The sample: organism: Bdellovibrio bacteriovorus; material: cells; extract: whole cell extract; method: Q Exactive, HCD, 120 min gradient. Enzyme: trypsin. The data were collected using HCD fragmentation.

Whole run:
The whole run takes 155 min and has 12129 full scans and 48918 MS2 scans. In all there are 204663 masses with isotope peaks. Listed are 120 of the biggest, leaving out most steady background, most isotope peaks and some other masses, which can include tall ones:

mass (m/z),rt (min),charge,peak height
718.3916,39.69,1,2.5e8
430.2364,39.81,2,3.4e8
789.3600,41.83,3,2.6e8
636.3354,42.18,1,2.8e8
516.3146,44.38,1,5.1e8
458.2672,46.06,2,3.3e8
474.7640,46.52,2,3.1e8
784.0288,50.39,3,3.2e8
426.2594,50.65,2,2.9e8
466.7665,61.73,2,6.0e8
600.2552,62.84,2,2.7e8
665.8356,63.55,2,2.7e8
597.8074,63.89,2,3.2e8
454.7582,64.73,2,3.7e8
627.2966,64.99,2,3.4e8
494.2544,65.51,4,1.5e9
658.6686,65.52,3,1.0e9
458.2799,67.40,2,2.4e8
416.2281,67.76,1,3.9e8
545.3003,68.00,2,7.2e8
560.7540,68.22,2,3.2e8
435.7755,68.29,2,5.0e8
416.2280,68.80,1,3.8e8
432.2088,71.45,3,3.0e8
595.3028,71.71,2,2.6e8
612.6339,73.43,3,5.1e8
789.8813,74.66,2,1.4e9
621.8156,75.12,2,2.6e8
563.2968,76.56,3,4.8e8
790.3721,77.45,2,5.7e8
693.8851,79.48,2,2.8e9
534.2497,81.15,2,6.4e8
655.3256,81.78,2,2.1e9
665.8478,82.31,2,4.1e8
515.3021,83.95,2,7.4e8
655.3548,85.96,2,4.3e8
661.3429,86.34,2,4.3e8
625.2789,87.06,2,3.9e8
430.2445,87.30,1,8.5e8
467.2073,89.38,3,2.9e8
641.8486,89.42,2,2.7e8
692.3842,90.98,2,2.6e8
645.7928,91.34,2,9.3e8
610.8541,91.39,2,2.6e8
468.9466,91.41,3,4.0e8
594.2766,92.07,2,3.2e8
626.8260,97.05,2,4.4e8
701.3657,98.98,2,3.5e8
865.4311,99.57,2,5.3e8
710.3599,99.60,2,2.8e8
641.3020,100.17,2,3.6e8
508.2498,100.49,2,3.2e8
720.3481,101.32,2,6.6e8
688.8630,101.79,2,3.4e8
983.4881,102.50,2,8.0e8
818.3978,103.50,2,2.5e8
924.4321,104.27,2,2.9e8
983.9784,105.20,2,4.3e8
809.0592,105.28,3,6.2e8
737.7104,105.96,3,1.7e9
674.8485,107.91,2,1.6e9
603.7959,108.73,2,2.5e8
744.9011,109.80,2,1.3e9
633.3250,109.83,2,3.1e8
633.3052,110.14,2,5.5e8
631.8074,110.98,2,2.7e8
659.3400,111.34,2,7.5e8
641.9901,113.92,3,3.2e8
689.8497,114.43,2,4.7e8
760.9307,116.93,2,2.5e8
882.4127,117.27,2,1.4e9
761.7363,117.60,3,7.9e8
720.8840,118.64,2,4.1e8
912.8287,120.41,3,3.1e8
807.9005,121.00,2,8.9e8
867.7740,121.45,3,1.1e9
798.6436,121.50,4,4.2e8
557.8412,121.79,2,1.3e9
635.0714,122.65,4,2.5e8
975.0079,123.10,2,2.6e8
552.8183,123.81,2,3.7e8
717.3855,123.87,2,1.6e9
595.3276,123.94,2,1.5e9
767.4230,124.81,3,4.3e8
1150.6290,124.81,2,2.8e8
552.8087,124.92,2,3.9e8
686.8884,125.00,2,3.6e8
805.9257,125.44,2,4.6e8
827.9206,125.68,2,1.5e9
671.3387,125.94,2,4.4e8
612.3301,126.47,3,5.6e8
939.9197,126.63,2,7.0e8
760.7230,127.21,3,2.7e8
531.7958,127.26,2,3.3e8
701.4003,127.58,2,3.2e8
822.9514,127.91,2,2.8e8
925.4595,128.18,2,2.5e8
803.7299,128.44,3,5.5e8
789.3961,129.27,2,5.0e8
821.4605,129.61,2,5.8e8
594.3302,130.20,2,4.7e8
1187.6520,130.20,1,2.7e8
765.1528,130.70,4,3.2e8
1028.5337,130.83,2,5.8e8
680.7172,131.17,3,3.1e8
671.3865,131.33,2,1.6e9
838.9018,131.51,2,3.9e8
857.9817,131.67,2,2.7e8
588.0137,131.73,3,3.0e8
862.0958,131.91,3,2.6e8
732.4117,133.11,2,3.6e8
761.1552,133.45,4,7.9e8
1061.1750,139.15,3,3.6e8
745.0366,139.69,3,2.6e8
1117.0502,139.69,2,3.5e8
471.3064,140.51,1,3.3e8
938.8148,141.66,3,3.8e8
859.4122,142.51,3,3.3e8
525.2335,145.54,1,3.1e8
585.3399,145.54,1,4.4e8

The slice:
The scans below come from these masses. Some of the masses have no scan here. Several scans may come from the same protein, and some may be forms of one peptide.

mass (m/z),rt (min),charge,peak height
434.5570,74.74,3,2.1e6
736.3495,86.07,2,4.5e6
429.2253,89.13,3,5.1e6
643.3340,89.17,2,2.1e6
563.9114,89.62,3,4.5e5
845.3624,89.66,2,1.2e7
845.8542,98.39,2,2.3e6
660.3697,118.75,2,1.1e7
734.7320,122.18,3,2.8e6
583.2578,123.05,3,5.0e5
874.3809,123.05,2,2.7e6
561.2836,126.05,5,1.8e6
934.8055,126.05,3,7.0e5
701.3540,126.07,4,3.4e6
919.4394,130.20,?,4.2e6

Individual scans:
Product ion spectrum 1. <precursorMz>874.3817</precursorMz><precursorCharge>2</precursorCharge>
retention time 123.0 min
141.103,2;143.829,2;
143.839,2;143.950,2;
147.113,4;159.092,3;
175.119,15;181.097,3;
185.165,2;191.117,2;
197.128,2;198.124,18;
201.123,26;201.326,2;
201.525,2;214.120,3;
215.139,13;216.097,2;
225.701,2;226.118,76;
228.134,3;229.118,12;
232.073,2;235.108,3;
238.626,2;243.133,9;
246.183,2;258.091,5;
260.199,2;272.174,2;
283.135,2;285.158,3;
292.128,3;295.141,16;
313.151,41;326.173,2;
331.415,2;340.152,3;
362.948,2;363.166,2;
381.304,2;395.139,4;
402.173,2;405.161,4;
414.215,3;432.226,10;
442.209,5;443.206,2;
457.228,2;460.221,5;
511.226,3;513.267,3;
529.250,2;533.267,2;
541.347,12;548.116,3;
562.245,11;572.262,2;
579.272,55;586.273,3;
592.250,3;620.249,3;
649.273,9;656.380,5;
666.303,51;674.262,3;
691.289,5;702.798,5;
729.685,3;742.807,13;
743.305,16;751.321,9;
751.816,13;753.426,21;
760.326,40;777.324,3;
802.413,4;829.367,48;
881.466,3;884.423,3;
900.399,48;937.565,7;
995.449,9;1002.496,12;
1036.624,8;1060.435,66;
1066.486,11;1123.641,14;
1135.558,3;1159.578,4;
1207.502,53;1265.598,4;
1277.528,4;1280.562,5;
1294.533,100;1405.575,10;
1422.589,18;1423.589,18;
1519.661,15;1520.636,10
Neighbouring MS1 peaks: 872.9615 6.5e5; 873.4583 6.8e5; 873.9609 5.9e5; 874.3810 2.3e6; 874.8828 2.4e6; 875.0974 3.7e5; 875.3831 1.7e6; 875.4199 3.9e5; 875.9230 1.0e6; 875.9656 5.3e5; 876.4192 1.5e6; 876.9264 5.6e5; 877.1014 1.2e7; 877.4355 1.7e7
Best hit: DLPQSFC[Carbamidomethyl]AYSPC[Carbamidomethyl]FR (99%)
From: Serine--tRNA ligase (serS, Q6MRK1)
Interpreted peaks: 175.119 (y_1) | 198.124 (int(PQ-CO)) | 201.123 (a_2) | 216.097 (int(QS)) | 226.118 (int(PQ)) | 229.118 (b_2) | 232.073 (int(C[Carbamidomethyl]A)) | 235.108 (int(SF)) | 258.091 (int(PC[Carbamidomethyl])) | 295.141 (int(PQS-H2O)) | 313.151 (int(PQS)) | 326.173 (b_3) | 363.166 (int(QSF)) | 395.139 (int(SFC[Carbamidomethyl])) | 405.161 (int(PC[Carbamidomethyl]F)) | 460.221 (int(PQSF)) | 562.245 (y_4-NH3) | 579.272 (y_4) | 620.249 (int(PQSFC[Carbamidomethyl])) | 649.273 (y_5-NH3) | 666.303 (y_5) | 691.289 (int(PQSFC[Carbamidomethyl]A)) | 702.798 (y_11-H2O(2+)) | 751.321 (y_12-H2O(2+)) | 751.816 (y_12-NH3(2+)) | 760.326 (y_12(2+)) | 829.367 (y_6) | 900.399 (y_7) | 1060.435 (y_8) | 1207.502 (y_9) | 1294.533 (y_10) | 1405.575 (y_11-NH3) | 1422.589 (y_11) | 1423.589 (y_11 M+1)

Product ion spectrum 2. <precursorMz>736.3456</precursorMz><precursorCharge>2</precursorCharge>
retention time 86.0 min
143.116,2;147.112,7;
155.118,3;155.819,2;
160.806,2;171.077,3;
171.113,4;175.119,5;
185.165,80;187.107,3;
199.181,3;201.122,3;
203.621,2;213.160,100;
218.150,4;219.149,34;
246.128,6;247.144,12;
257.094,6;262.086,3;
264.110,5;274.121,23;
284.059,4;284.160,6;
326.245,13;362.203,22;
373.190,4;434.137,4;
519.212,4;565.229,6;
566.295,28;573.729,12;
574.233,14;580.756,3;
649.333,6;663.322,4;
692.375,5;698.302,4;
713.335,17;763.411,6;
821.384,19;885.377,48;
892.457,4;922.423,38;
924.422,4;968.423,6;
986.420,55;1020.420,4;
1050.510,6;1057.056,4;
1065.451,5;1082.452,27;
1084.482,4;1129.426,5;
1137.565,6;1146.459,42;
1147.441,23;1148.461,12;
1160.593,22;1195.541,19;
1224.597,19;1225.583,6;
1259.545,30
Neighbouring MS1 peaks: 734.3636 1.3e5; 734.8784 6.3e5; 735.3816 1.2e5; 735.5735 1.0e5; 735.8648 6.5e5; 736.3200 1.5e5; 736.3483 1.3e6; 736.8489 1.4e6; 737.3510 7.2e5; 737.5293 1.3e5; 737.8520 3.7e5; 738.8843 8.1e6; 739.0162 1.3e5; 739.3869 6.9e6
Best hit: VLLC[Carbamidomethyl]TGDM[Oxidation]GFGSAK (90%)
From: Serine--tRNA ligase (serS, Q6MRK1)
Interpreted peaks: 147.112 (y_1) | 185.165 (a_2) | 201.122 (y_2-NH3) | 213.160 (b_2) | 218.150 (y_2) | 246.128 (int(LC[Carbamidomethyl]-CO)) | 262.086 (int(C[Carbamidomethyl]T)) | 274.121 (int(LC[Carbamidomethyl])) | 326.245 (b_3) | 362.203 (y_4) | 434.137 (int(C[Carbamidomethyl]TGD)) | 565.229 (y_11-NH3(2+)) | 566.295 (y_6) | 573.729 (y_11(2+)) | 574.233 (y_11(2+) M+1) | 649.333 (y_7-CH4SO) | 713.335 (y_7) | 821.384 (y_9-CH4SO) | 885.377 (y_9) | 922.423 (y_10-CH4SO) | 968.423 (y_10-H2O) | 986.420 (y_10) | 1082.452 (y_11-CH4SO) | 1129.426 (y_11-NH3) | 1146.459 (y_11) | 1195.541 (y_12-CH4SO) | 1259.545 (y_12)
Further peaks fit a co-eluting peptide: FVSSGTEAVM[Oxidation]SALR, charge 2, m/z 735.87; its peaks: 175.119 (y_1) | 247.144 (b_2) | 692.375 (y_6) | 763.411 (y_7) | 892.457 (y_8) | 1224.597 (y_12)

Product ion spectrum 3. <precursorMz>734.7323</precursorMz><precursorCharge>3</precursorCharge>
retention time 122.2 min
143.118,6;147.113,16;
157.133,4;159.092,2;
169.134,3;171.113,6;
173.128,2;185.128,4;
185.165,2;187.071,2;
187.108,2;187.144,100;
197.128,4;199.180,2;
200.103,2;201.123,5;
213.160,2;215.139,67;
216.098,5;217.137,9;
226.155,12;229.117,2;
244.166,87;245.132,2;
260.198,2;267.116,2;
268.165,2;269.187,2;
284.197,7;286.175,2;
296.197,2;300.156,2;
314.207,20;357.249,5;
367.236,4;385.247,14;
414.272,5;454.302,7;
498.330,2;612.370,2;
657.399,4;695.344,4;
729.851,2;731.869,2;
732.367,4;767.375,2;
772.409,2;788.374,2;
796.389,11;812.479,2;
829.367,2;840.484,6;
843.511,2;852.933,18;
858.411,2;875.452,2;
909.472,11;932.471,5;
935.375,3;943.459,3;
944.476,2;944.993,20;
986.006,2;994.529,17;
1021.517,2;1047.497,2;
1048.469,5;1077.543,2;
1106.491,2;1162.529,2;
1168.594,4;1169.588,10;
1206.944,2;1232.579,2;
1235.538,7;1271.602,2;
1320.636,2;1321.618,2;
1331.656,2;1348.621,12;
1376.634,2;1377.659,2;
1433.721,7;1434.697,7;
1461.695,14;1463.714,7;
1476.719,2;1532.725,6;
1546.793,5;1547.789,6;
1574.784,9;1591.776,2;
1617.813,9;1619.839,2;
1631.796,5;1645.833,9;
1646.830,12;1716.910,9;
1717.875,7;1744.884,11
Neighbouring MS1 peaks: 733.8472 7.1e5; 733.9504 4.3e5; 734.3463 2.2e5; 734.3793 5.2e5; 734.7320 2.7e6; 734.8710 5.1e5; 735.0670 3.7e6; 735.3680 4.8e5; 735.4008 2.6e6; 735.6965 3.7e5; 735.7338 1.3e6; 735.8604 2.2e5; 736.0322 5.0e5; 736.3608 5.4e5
Best hit: TLVAILENYQREDGSVGIPK (99%)
From: Serine--tRNA ligase (serS, Q6MRK1)
Interpreted peaks: 143.118 (int(VA-CO)) | 147.113 (y_1) | 157.133 (int(AI-CO)) | 171.113 (int(VA)) | 185.128 (int(AI)) | 185.165 (int(LV-CO)) | 187.108 (int(SV)) | 187.144 (a_2) | 197.128 (b_2-H2O) | 213.160 (int(LV)) | 215.139 (b_2) | 226.155 (y_2-H2O) | 244.166 (y_2) | 268.165 (int(GIP)) | 284.197 (int(LVA)) | 296.197 (b_3-H2O) | 314.207 (b_3) | 357.249 (y_3) | 367.236 (b_4-H2O) | 385.247 (b_4) | 414.272 (y_4) | 498.330 (b_5) | 657.399 (y_7) | 731.869 (y_13(2+)) | 796.389 (y_14(2+)) | 852.933 (y_15(2+)) | 909.472 (y_16(2+)) | 944.993 (y_17(2+)) | 986.006 (y_18-NH3(2+)) | 994.529 (y_18(2+)) | 1168.594 (y_11-NH3) | 1331.656 (y_12-NH3) | 1591.776 (y_14)

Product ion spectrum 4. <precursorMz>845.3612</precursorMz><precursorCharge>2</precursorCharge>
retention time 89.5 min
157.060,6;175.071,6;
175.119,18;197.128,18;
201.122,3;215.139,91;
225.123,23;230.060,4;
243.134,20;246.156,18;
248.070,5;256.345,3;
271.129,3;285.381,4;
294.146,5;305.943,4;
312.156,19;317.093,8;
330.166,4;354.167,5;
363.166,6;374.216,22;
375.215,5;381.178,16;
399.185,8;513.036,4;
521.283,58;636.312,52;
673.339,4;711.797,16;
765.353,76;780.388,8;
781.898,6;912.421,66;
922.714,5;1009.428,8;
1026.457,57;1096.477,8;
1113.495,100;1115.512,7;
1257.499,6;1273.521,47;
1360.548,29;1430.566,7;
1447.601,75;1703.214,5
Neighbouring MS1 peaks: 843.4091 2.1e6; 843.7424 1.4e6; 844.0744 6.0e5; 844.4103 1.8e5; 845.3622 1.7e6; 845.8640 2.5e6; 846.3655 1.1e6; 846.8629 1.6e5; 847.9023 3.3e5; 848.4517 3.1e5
Best hit: EISSC[Carbamidomethyl]SNFEDFQAR (99%)
From: Serine--tRNA ligase (serS, Q6MRK1)
Interpreted peaks: 157.060 (int(SS-H2O)) | 175.071 (int(SS)) | 175.119 (y_1) | 201.122 (int(IS)) | 215.139 (a_2) | 225.123 (b_2-H2O) | 230.060 (int(SC[Carbamidomethyl]-H2O)) | 243.134 (b_2) | 246.156 (y_2) | 248.070 (int(SC[Carbamidomethyl])) | 312.156 (b_3-H2O) | 330.166 (b_3) | 374.216 (y_3) | 399.185 (b_4-H2O) | 521.283 (y_4) | 636.312 (y_5) | 765.353 (y_6) | 912.421 (y_7) | 1026.457 (y_8) | 1096.477 (y_9-NH3) | 1113.495 (y_9) | 1273.521 (y_10) | 1360.548 (y_11) | 1430.566 (y_12-NH3) | 1447.601 (y_12)

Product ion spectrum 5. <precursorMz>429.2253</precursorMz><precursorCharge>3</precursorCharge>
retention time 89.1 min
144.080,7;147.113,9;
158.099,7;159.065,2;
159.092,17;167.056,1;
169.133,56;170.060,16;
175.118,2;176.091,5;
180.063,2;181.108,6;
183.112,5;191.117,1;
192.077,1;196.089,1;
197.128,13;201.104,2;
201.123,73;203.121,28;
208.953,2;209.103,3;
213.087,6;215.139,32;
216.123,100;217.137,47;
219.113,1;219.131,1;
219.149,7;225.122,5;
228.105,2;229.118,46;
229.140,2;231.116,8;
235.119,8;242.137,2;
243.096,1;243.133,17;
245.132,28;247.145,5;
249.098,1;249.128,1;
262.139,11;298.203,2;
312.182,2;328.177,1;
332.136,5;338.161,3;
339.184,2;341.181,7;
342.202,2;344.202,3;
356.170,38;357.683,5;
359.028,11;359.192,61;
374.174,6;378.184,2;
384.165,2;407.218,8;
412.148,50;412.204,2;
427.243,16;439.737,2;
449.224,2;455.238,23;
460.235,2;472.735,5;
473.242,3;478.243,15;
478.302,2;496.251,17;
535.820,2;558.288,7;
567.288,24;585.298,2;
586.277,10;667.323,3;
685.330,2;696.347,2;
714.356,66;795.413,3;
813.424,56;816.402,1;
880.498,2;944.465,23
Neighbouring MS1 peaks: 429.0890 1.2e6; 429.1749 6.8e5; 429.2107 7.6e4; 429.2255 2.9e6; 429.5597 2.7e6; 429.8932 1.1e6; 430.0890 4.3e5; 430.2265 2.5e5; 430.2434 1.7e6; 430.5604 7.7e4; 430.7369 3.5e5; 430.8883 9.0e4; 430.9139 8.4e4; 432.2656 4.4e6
Best hit: VELMVFAHPDK (99%)
From: Serine--tRNA ligase (serS, Q6MRK1)
Interpreted peaks: 147.113 (y_1) | 181.108 (int(AH-CO)) | 191.117 (int(FA-CO)) | 201.123 (a_2) | 203.121 (int(MV-CO)) | 209.103 (int(AH)) | 213.087 (int(PD)) | 215.139 (int(EL-CO)) | 217.137 (int(LM-CO)) | 219.113 (int(FA)) | 219.149 (int(VF-CO)) | 225.122 (int(EL-H2O)) | 229.118 (b_2) | 231.116 (int(MV)) | 235.119 (int(HP)) | 243.133 (int(EL)) | 245.132 (int(LM)) | 247.145 (int(VF)) | 262.139 (y_2) | 341.181 (y_3-H2O) | 342.202 (b_3) | 344.202 (int(LMV)) | 356.170 (int(FAH)) | 357.683 (y_6(2+)) | 359.192 (y_3) | 374.174 (int(ELM)) | 378.184 (int(MVF)) | 407.218 (y_7(2+)) | 449.224 (int(MVFA)) | 455.238 (int(VFAH)) | 472.735 (y_8(2+)) | 473.242 (b_4) | 478.243 (y_4-H2O) | 496.251 (y_4) | 567.288 (y_5) | 696.347 (y_6-H2O) | 714.356 (y_6) | 795.413 (y_7-H2O) | 813.424 (y_7) | 944.465 (y_8)

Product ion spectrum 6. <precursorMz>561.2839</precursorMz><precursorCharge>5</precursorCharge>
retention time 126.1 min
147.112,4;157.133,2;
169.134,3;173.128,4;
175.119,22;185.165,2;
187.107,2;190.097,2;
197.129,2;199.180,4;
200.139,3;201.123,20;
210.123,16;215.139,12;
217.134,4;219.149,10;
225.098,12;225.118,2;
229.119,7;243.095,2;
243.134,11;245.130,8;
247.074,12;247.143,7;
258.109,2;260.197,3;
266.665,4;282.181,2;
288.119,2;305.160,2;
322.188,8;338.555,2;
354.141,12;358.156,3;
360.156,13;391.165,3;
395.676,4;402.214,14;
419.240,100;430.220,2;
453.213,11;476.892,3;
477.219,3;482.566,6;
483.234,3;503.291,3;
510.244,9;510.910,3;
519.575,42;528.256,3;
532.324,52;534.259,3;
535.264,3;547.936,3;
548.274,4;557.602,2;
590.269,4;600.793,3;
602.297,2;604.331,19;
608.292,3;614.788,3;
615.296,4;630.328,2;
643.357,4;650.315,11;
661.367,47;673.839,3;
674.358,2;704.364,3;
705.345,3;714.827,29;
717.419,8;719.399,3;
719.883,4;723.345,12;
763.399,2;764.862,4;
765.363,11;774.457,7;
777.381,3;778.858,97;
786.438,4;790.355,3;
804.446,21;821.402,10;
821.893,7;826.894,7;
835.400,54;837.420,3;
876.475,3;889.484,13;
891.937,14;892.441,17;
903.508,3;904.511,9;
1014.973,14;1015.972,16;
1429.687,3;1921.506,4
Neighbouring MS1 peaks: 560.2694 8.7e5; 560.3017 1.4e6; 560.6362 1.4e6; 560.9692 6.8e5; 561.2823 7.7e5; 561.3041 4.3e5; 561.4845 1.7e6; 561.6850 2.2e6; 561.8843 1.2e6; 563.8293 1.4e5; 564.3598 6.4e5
Best hit: SHEVHEALTSHAEQILMDLELPFR (99%)
From: Serine--tRNA ligase (serS, Q6MRK1)
Interpreted peaks: 175.119 (y_1) | 197.129 (int(LT-H2O)) | 201.123 (int(EV-CO)) | 210.123 (y_3(2+)) | 215.139 (int(LT)) | 225.098 (b_2) | 229.119 (int(EV)) | 243.134 (int(LE)) | 245.130 (int(LM)) | 247.074 (int(MD)) | 258.109 (int(EQ)) | 266.665 (y_4(2+)) | 305.160 (y_2-NH3) | 322.188 (y_2) | 354.141 (b_3) | 360.156 (b_6(2+)) | 395.676 (b_7(2+)) | 402.214 (y_3-NH3) | 419.240 (y_3) | 453.213 (b_4) | 476.892 (b_13(3+)) | 519.575 (b_14(3+)) | 532.324 (y_4) | 590.269 (b_5) | 614.788 (b_11(2+)) | 643.357 (y_5-H2O) | 650.315 (b_12(2+)) | 661.367 (y_5) | 714.827 (b_13(2+)) | 774.457 (y_6) | 778.858 (b_14(2+)) | 790.355 (b_7) | 826.894 (b_15-NH3(2+)) | 835.400 (b_15(2+)) | 889.484 (y_7) | 891.937 (b_16(2+)) | 892.441 (b_16(2+) M+1) | 1014.973 (b_18(2+))
Further peaks fit a co-eluting peptide: VFATDLEVSLTDQIK, charge 3, m/z 560.30; its peaks: 147.112 (y_1) | 247.143 (b_2) | 260.197 (y_2) | 534.259 (b_5) | 604.331 (y_5) | 717.419 (y_6) | 804.446 (y_7)

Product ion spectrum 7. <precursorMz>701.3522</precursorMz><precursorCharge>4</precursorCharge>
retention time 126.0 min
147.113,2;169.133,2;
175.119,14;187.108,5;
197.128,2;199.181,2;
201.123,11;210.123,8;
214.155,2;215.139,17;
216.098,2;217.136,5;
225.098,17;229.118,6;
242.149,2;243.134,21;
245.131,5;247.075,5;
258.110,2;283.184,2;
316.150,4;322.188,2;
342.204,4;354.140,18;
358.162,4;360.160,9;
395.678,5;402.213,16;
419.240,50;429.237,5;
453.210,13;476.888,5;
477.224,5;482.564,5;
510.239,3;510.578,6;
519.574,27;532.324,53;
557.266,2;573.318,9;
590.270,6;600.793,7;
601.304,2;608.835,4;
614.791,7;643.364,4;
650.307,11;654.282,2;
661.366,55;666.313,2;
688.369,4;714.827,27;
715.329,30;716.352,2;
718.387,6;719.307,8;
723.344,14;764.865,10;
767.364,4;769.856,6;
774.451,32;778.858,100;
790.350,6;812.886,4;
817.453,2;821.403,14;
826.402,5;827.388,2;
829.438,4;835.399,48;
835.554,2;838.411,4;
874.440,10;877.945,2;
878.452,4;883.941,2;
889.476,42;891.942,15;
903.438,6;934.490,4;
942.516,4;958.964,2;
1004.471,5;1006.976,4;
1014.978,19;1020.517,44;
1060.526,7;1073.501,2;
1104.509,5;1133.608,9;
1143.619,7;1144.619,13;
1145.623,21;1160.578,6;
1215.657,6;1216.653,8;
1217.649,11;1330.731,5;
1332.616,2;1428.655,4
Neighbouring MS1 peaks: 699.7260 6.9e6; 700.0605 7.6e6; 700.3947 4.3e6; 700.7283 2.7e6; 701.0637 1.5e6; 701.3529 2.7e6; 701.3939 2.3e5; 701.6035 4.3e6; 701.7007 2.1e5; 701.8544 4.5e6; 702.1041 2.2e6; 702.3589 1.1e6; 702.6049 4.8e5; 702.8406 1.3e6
The same neutral mass as scan 6, in a different charge state and at about the same time. Recurring here: that scan's y_1, y_2, y_3, y_3(2+), y_4, y_5, y_6 and y_7.
Best hit: SHEVHEALTSHAEQILMDLELPFR (99%)
From: Serine--tRNA ligase (serS, Q6MRK1)
Interpreted peaks: 175.119 (y_1) | 197.128 (int(LT-H2O)) | 201.123 (int(EV-CO)) | 210.123 (y_3(2+)) | 214.155 (int(QI-CO)) | 215.139 (int(LT)) | 217.136 (int(LM-CO)) | 225.098 (b_2) | 229.118 (int(EV)) | 242.149 (int(QI)) | 243.134 (int(LE)) | 245.131 (int(LM)) | 247.075 (int(MD)) | 258.110 (int(EQ)) | 322.188 (y_2) | 354.140 (b_3) | 358.162 (int(DLE)) | 360.160 (b_6(2+)) | 395.678 (b_7(2+)) | 402.213 (y_3-NH3) | 419.240 (y_3) | 453.210 (b_4) | 476.888 (b_13(3+)) | 477.224 (b_13(3+) M+1) | 519.574 (b_14(3+)) | 532.324 (y_4) | 557.266 (b_15(3+)) | 590.270 (b_5) | 614.791 (b_11(2+)) | 650.307 (b_12(2+)) | 661.366 (y_5) | 714.827 (b_13(2+)) | 715.329 (b_13(2+) M+1) | 719.307 (b_6) | 769.856 (b_14-H2O(2+)) | 774.451 (y_6) | 778.858 (b_14(2+)) | 790.350 (b_7) | 826.402 (b_15-H2O(2+)) | 835.399 (b_15(2+)) | 889.476 (y_7) | 891.942 (b_16(2+)) | 903.438 (b_8) | 1004.471 (b_9) | 1014.978 (b_18(2+)) | 1020.517 (y_8) | 1073.501 (b_10-H2O) | 1133.608 (y_9) | 1428.655 (b_13)

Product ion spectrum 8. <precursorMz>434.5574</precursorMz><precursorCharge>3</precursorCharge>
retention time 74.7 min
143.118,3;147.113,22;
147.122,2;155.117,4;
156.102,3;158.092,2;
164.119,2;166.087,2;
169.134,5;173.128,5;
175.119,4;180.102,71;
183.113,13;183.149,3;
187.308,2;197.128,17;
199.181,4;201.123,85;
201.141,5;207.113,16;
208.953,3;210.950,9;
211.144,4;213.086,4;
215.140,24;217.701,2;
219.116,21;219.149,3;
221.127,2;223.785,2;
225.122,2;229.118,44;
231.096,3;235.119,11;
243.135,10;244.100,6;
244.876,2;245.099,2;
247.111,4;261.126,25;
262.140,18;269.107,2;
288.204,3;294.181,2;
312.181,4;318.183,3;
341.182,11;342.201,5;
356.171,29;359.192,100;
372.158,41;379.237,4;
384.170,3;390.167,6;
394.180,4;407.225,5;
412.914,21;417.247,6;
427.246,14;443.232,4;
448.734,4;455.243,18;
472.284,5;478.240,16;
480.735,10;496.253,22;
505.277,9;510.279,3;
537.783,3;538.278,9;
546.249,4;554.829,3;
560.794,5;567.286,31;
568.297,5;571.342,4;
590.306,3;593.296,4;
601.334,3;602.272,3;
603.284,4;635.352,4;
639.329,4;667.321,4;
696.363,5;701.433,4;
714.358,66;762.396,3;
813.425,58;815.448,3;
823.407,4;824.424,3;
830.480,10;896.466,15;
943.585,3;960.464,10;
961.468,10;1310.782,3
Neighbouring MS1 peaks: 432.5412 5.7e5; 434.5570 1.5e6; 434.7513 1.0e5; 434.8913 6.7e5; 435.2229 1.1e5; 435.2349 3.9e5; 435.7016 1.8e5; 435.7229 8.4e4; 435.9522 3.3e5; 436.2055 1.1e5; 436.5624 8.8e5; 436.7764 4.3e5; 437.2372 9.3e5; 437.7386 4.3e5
Against scan 5, the neutral mass is about 16.00 Da heavier. The peaks in common include that scan's b_3, y_1, y_2, y_3, y_4, y_5, y_6 and y_7. Moved by the same mass, divided by the ion's charge: scan 5's y_8 to 960.464, y_8(2+) to 480.735.
Best hit: VELM[Oxidation]VFAHPDK (99%)
From: Serine--tRNA ligase (serS, Q6MRK1)
Interpreted peaks: 147.113 (y_1) | 180.102 (y_3(2+)) | 201.123 (a_2) | 213.086 (int(PD)) | 215.140 (int(EL-CO)) | 219.116 (int(M[Oxidation]V-CO)) | 225.122 (int(EL-H2O)) | 229.118 (b_2) | 235.119 (int(HP)) | 243.135 (int(EL)) | 247.111 (int(M[Oxidation]V)) | 261.126 (int(LM[Oxidation])) | 262.140 (y_2) | 318.183 (int(VFA)) | 341.182 (y_3-H2O) | 342.201 (b_3) | 356.171 (int(FAH)) | 359.192 (y_3) | 372.158 (int(ELM[Oxidation]-H2O)) | 390.167 (int(ELM[Oxidation])) | 394.180 (int(M[Oxidation]VF)) | 448.734 (y_8-CH4SO(2+)) | 455.243 (int(VFAH)) | 478.240 (y_4-H2O) | 480.735 (y_8(2+)) | 496.253 (y_4) | 567.286 (y_5) | 714.358 (y_6) | 813.425 (y_7) | 896.466 (y_8-CH4SO) | 960.464 (y_8) | 961.468 (y_8 M+1)

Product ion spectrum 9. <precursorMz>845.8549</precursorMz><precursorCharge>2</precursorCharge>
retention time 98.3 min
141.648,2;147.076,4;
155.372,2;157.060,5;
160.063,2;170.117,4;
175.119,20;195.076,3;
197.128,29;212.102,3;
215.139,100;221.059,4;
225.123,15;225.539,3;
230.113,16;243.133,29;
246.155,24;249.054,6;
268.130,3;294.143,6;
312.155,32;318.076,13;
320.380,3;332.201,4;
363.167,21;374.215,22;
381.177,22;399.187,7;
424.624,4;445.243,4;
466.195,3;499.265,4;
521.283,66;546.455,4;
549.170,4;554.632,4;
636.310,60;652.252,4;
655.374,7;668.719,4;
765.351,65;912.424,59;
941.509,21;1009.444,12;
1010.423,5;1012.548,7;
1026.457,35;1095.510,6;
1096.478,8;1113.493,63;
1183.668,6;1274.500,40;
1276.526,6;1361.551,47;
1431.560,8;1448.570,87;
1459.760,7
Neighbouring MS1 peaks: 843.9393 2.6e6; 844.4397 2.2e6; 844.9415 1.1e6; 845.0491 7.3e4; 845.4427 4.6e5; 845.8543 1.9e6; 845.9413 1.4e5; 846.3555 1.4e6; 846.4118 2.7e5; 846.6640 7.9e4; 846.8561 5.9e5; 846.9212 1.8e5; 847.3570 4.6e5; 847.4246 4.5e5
Relative to scan 4, this peptide measures about 0.99 Da heavier. Recurring here: scan 4's b_2, y_1, y_2, y_3, y_4, y_5, y_6 and y_7. Shifted by that mass: scan 4's y_10 to 1274.500, y_11 to 1361.551, y_12 to 1448.570.
Best hit: EISSC[Carbamidomethyl]SN[Deamidated]FEDFQAR (50%)
From: Serine--tRNA ligase (serS, Q6MRK1), if the peptide is right
Interpreted peaks: 175.119 (y_1) | 215.139 (a_2) | 225.123 (b_2-H2O) | 243.133 (b_2) | 246.155 (y_2) | 312.155 (b_3-H2O) | 374.215 (y_3) | 399.187 (b_4-H2O) | 521.283 (y_4) | 636.310 (y_5) | 765.351 (y_6) | 912.424 (y_7) | 1009.444 (y_8-H2O) | 1010.423 (y_8-NH3) | 1096.478 (y_9-H2O) | 1274.500 (y_10) | 1361.551 (y_11) | 1431.560 (y_12-NH3) | 1448.570 (y_12)

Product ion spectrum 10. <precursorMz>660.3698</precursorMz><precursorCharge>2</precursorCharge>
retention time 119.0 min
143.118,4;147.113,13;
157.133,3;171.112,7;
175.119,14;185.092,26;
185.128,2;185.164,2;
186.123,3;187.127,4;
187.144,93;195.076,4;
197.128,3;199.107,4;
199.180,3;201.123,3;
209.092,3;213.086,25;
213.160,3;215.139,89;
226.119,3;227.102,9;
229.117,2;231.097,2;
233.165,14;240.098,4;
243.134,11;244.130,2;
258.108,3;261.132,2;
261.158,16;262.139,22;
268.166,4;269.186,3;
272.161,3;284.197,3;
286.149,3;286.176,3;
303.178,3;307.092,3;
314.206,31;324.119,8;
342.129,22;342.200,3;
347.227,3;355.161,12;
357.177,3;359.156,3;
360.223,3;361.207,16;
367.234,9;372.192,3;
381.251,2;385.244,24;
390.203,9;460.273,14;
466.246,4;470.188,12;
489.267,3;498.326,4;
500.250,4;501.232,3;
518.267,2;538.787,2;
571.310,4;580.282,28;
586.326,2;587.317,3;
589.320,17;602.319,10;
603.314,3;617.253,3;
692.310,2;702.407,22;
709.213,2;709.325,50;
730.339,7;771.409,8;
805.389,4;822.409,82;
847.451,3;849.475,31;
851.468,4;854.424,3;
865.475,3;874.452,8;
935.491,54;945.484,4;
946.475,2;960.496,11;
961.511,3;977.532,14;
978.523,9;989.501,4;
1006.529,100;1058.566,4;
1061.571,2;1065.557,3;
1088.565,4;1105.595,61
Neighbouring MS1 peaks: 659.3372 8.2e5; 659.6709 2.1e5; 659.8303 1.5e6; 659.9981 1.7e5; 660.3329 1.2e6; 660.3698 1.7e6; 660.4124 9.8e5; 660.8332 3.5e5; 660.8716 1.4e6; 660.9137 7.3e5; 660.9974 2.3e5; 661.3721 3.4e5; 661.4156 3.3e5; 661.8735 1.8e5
Against scan 3, the neutral mass is about 882.45 Da lighter. Recurring here: scan 3's b_2, b_3, b_4 and b_5. Shifted by that mass: that scan's y_14 to 709.325 (y_5 here).
Best hit: TLVAILENYQR (99%)
From: Serine--tRNA ligase (serS, Q6MRK1)
Interpreted peaks: 143.118 (int(VA-CO)) | 157.133 (int(AI-CO)) | 171.112 (int(VA)) | 175.119 (y_1) | 185.128 (int(AI)) | 185.164 (int(LV-CO)) | 187.144 (a_2) | 197.128 (b_2-H2O) | 213.160 (int(LV)) | 215.139 (b_2) | 243.134 (int(LE)) | 284.197 (int(LVA)) | 286.149 (y_2-NH3) | 303.178 (y_2) | 314.206 (b_3) | 357.177 (int(LEN)) | 367.234 (b_4-H2O) | 385.244 (b_4) | 498.326 (b_5) | 580.282 (y_4) | 709.325 (y_5) | 805.389 (y_6-NH3) | 822.409 (y_6) | 935.491 (y_7) | 989.501 (y_8-NH3) | 1006.529 (y_8) | 1088.565 (y_9-NH3) | 1105.595 (y_9)

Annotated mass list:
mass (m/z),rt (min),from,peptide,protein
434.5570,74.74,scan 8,VELM[Oxidation]VFAHPDK,serS
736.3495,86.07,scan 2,VLLC[Carbamidomethyl]TGDM[Oxidation]GFGSAK,serS
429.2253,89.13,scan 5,VELMVFAHPDK,serS
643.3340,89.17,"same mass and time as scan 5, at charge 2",VELMVFAHPDK,serS
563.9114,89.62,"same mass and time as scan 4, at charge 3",EISSC[Carbamidomethyl]SNFEDFQAR,serS
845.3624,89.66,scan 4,EISSC[Carbamidomethyl]SNFEDFQAR,serS
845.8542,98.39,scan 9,EISSC[Carbamidomethyl]SN[Deamidated]FEDFQAR (uncertain),"serS, if the peptide is right"
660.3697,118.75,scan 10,TLVAILENYQR,serS
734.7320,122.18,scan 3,TLVAILENYQREDGSVGIPK,serS
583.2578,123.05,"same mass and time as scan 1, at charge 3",DLPQSFC[Carbamidomethyl]AYSPC[Carbamidomethyl]FR,serS
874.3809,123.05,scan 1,DLPQSFC[Carbamidomethyl]AYSPC[Carbamidomethyl]FR,serS
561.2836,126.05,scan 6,SHEVHEALTSHAEQILMDLELPFR,serS
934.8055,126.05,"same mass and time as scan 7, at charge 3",SHEVHEALTSHAEQILMDLELPFR,serS
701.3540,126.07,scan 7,SHEVHEALTSHAEQILMDLELPFR,serS
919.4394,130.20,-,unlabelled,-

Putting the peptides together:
- Scans 1, 2, 3, 4, 5, 6, 7, 8 and 10: 7 peptides of Serine--tRNA ligase (serS, Q6MRK1). These scans cover residues 256-269, 291-325, 327-340, 356-369 and 398-417 of its 431 residues. Scan 9 may belong here too.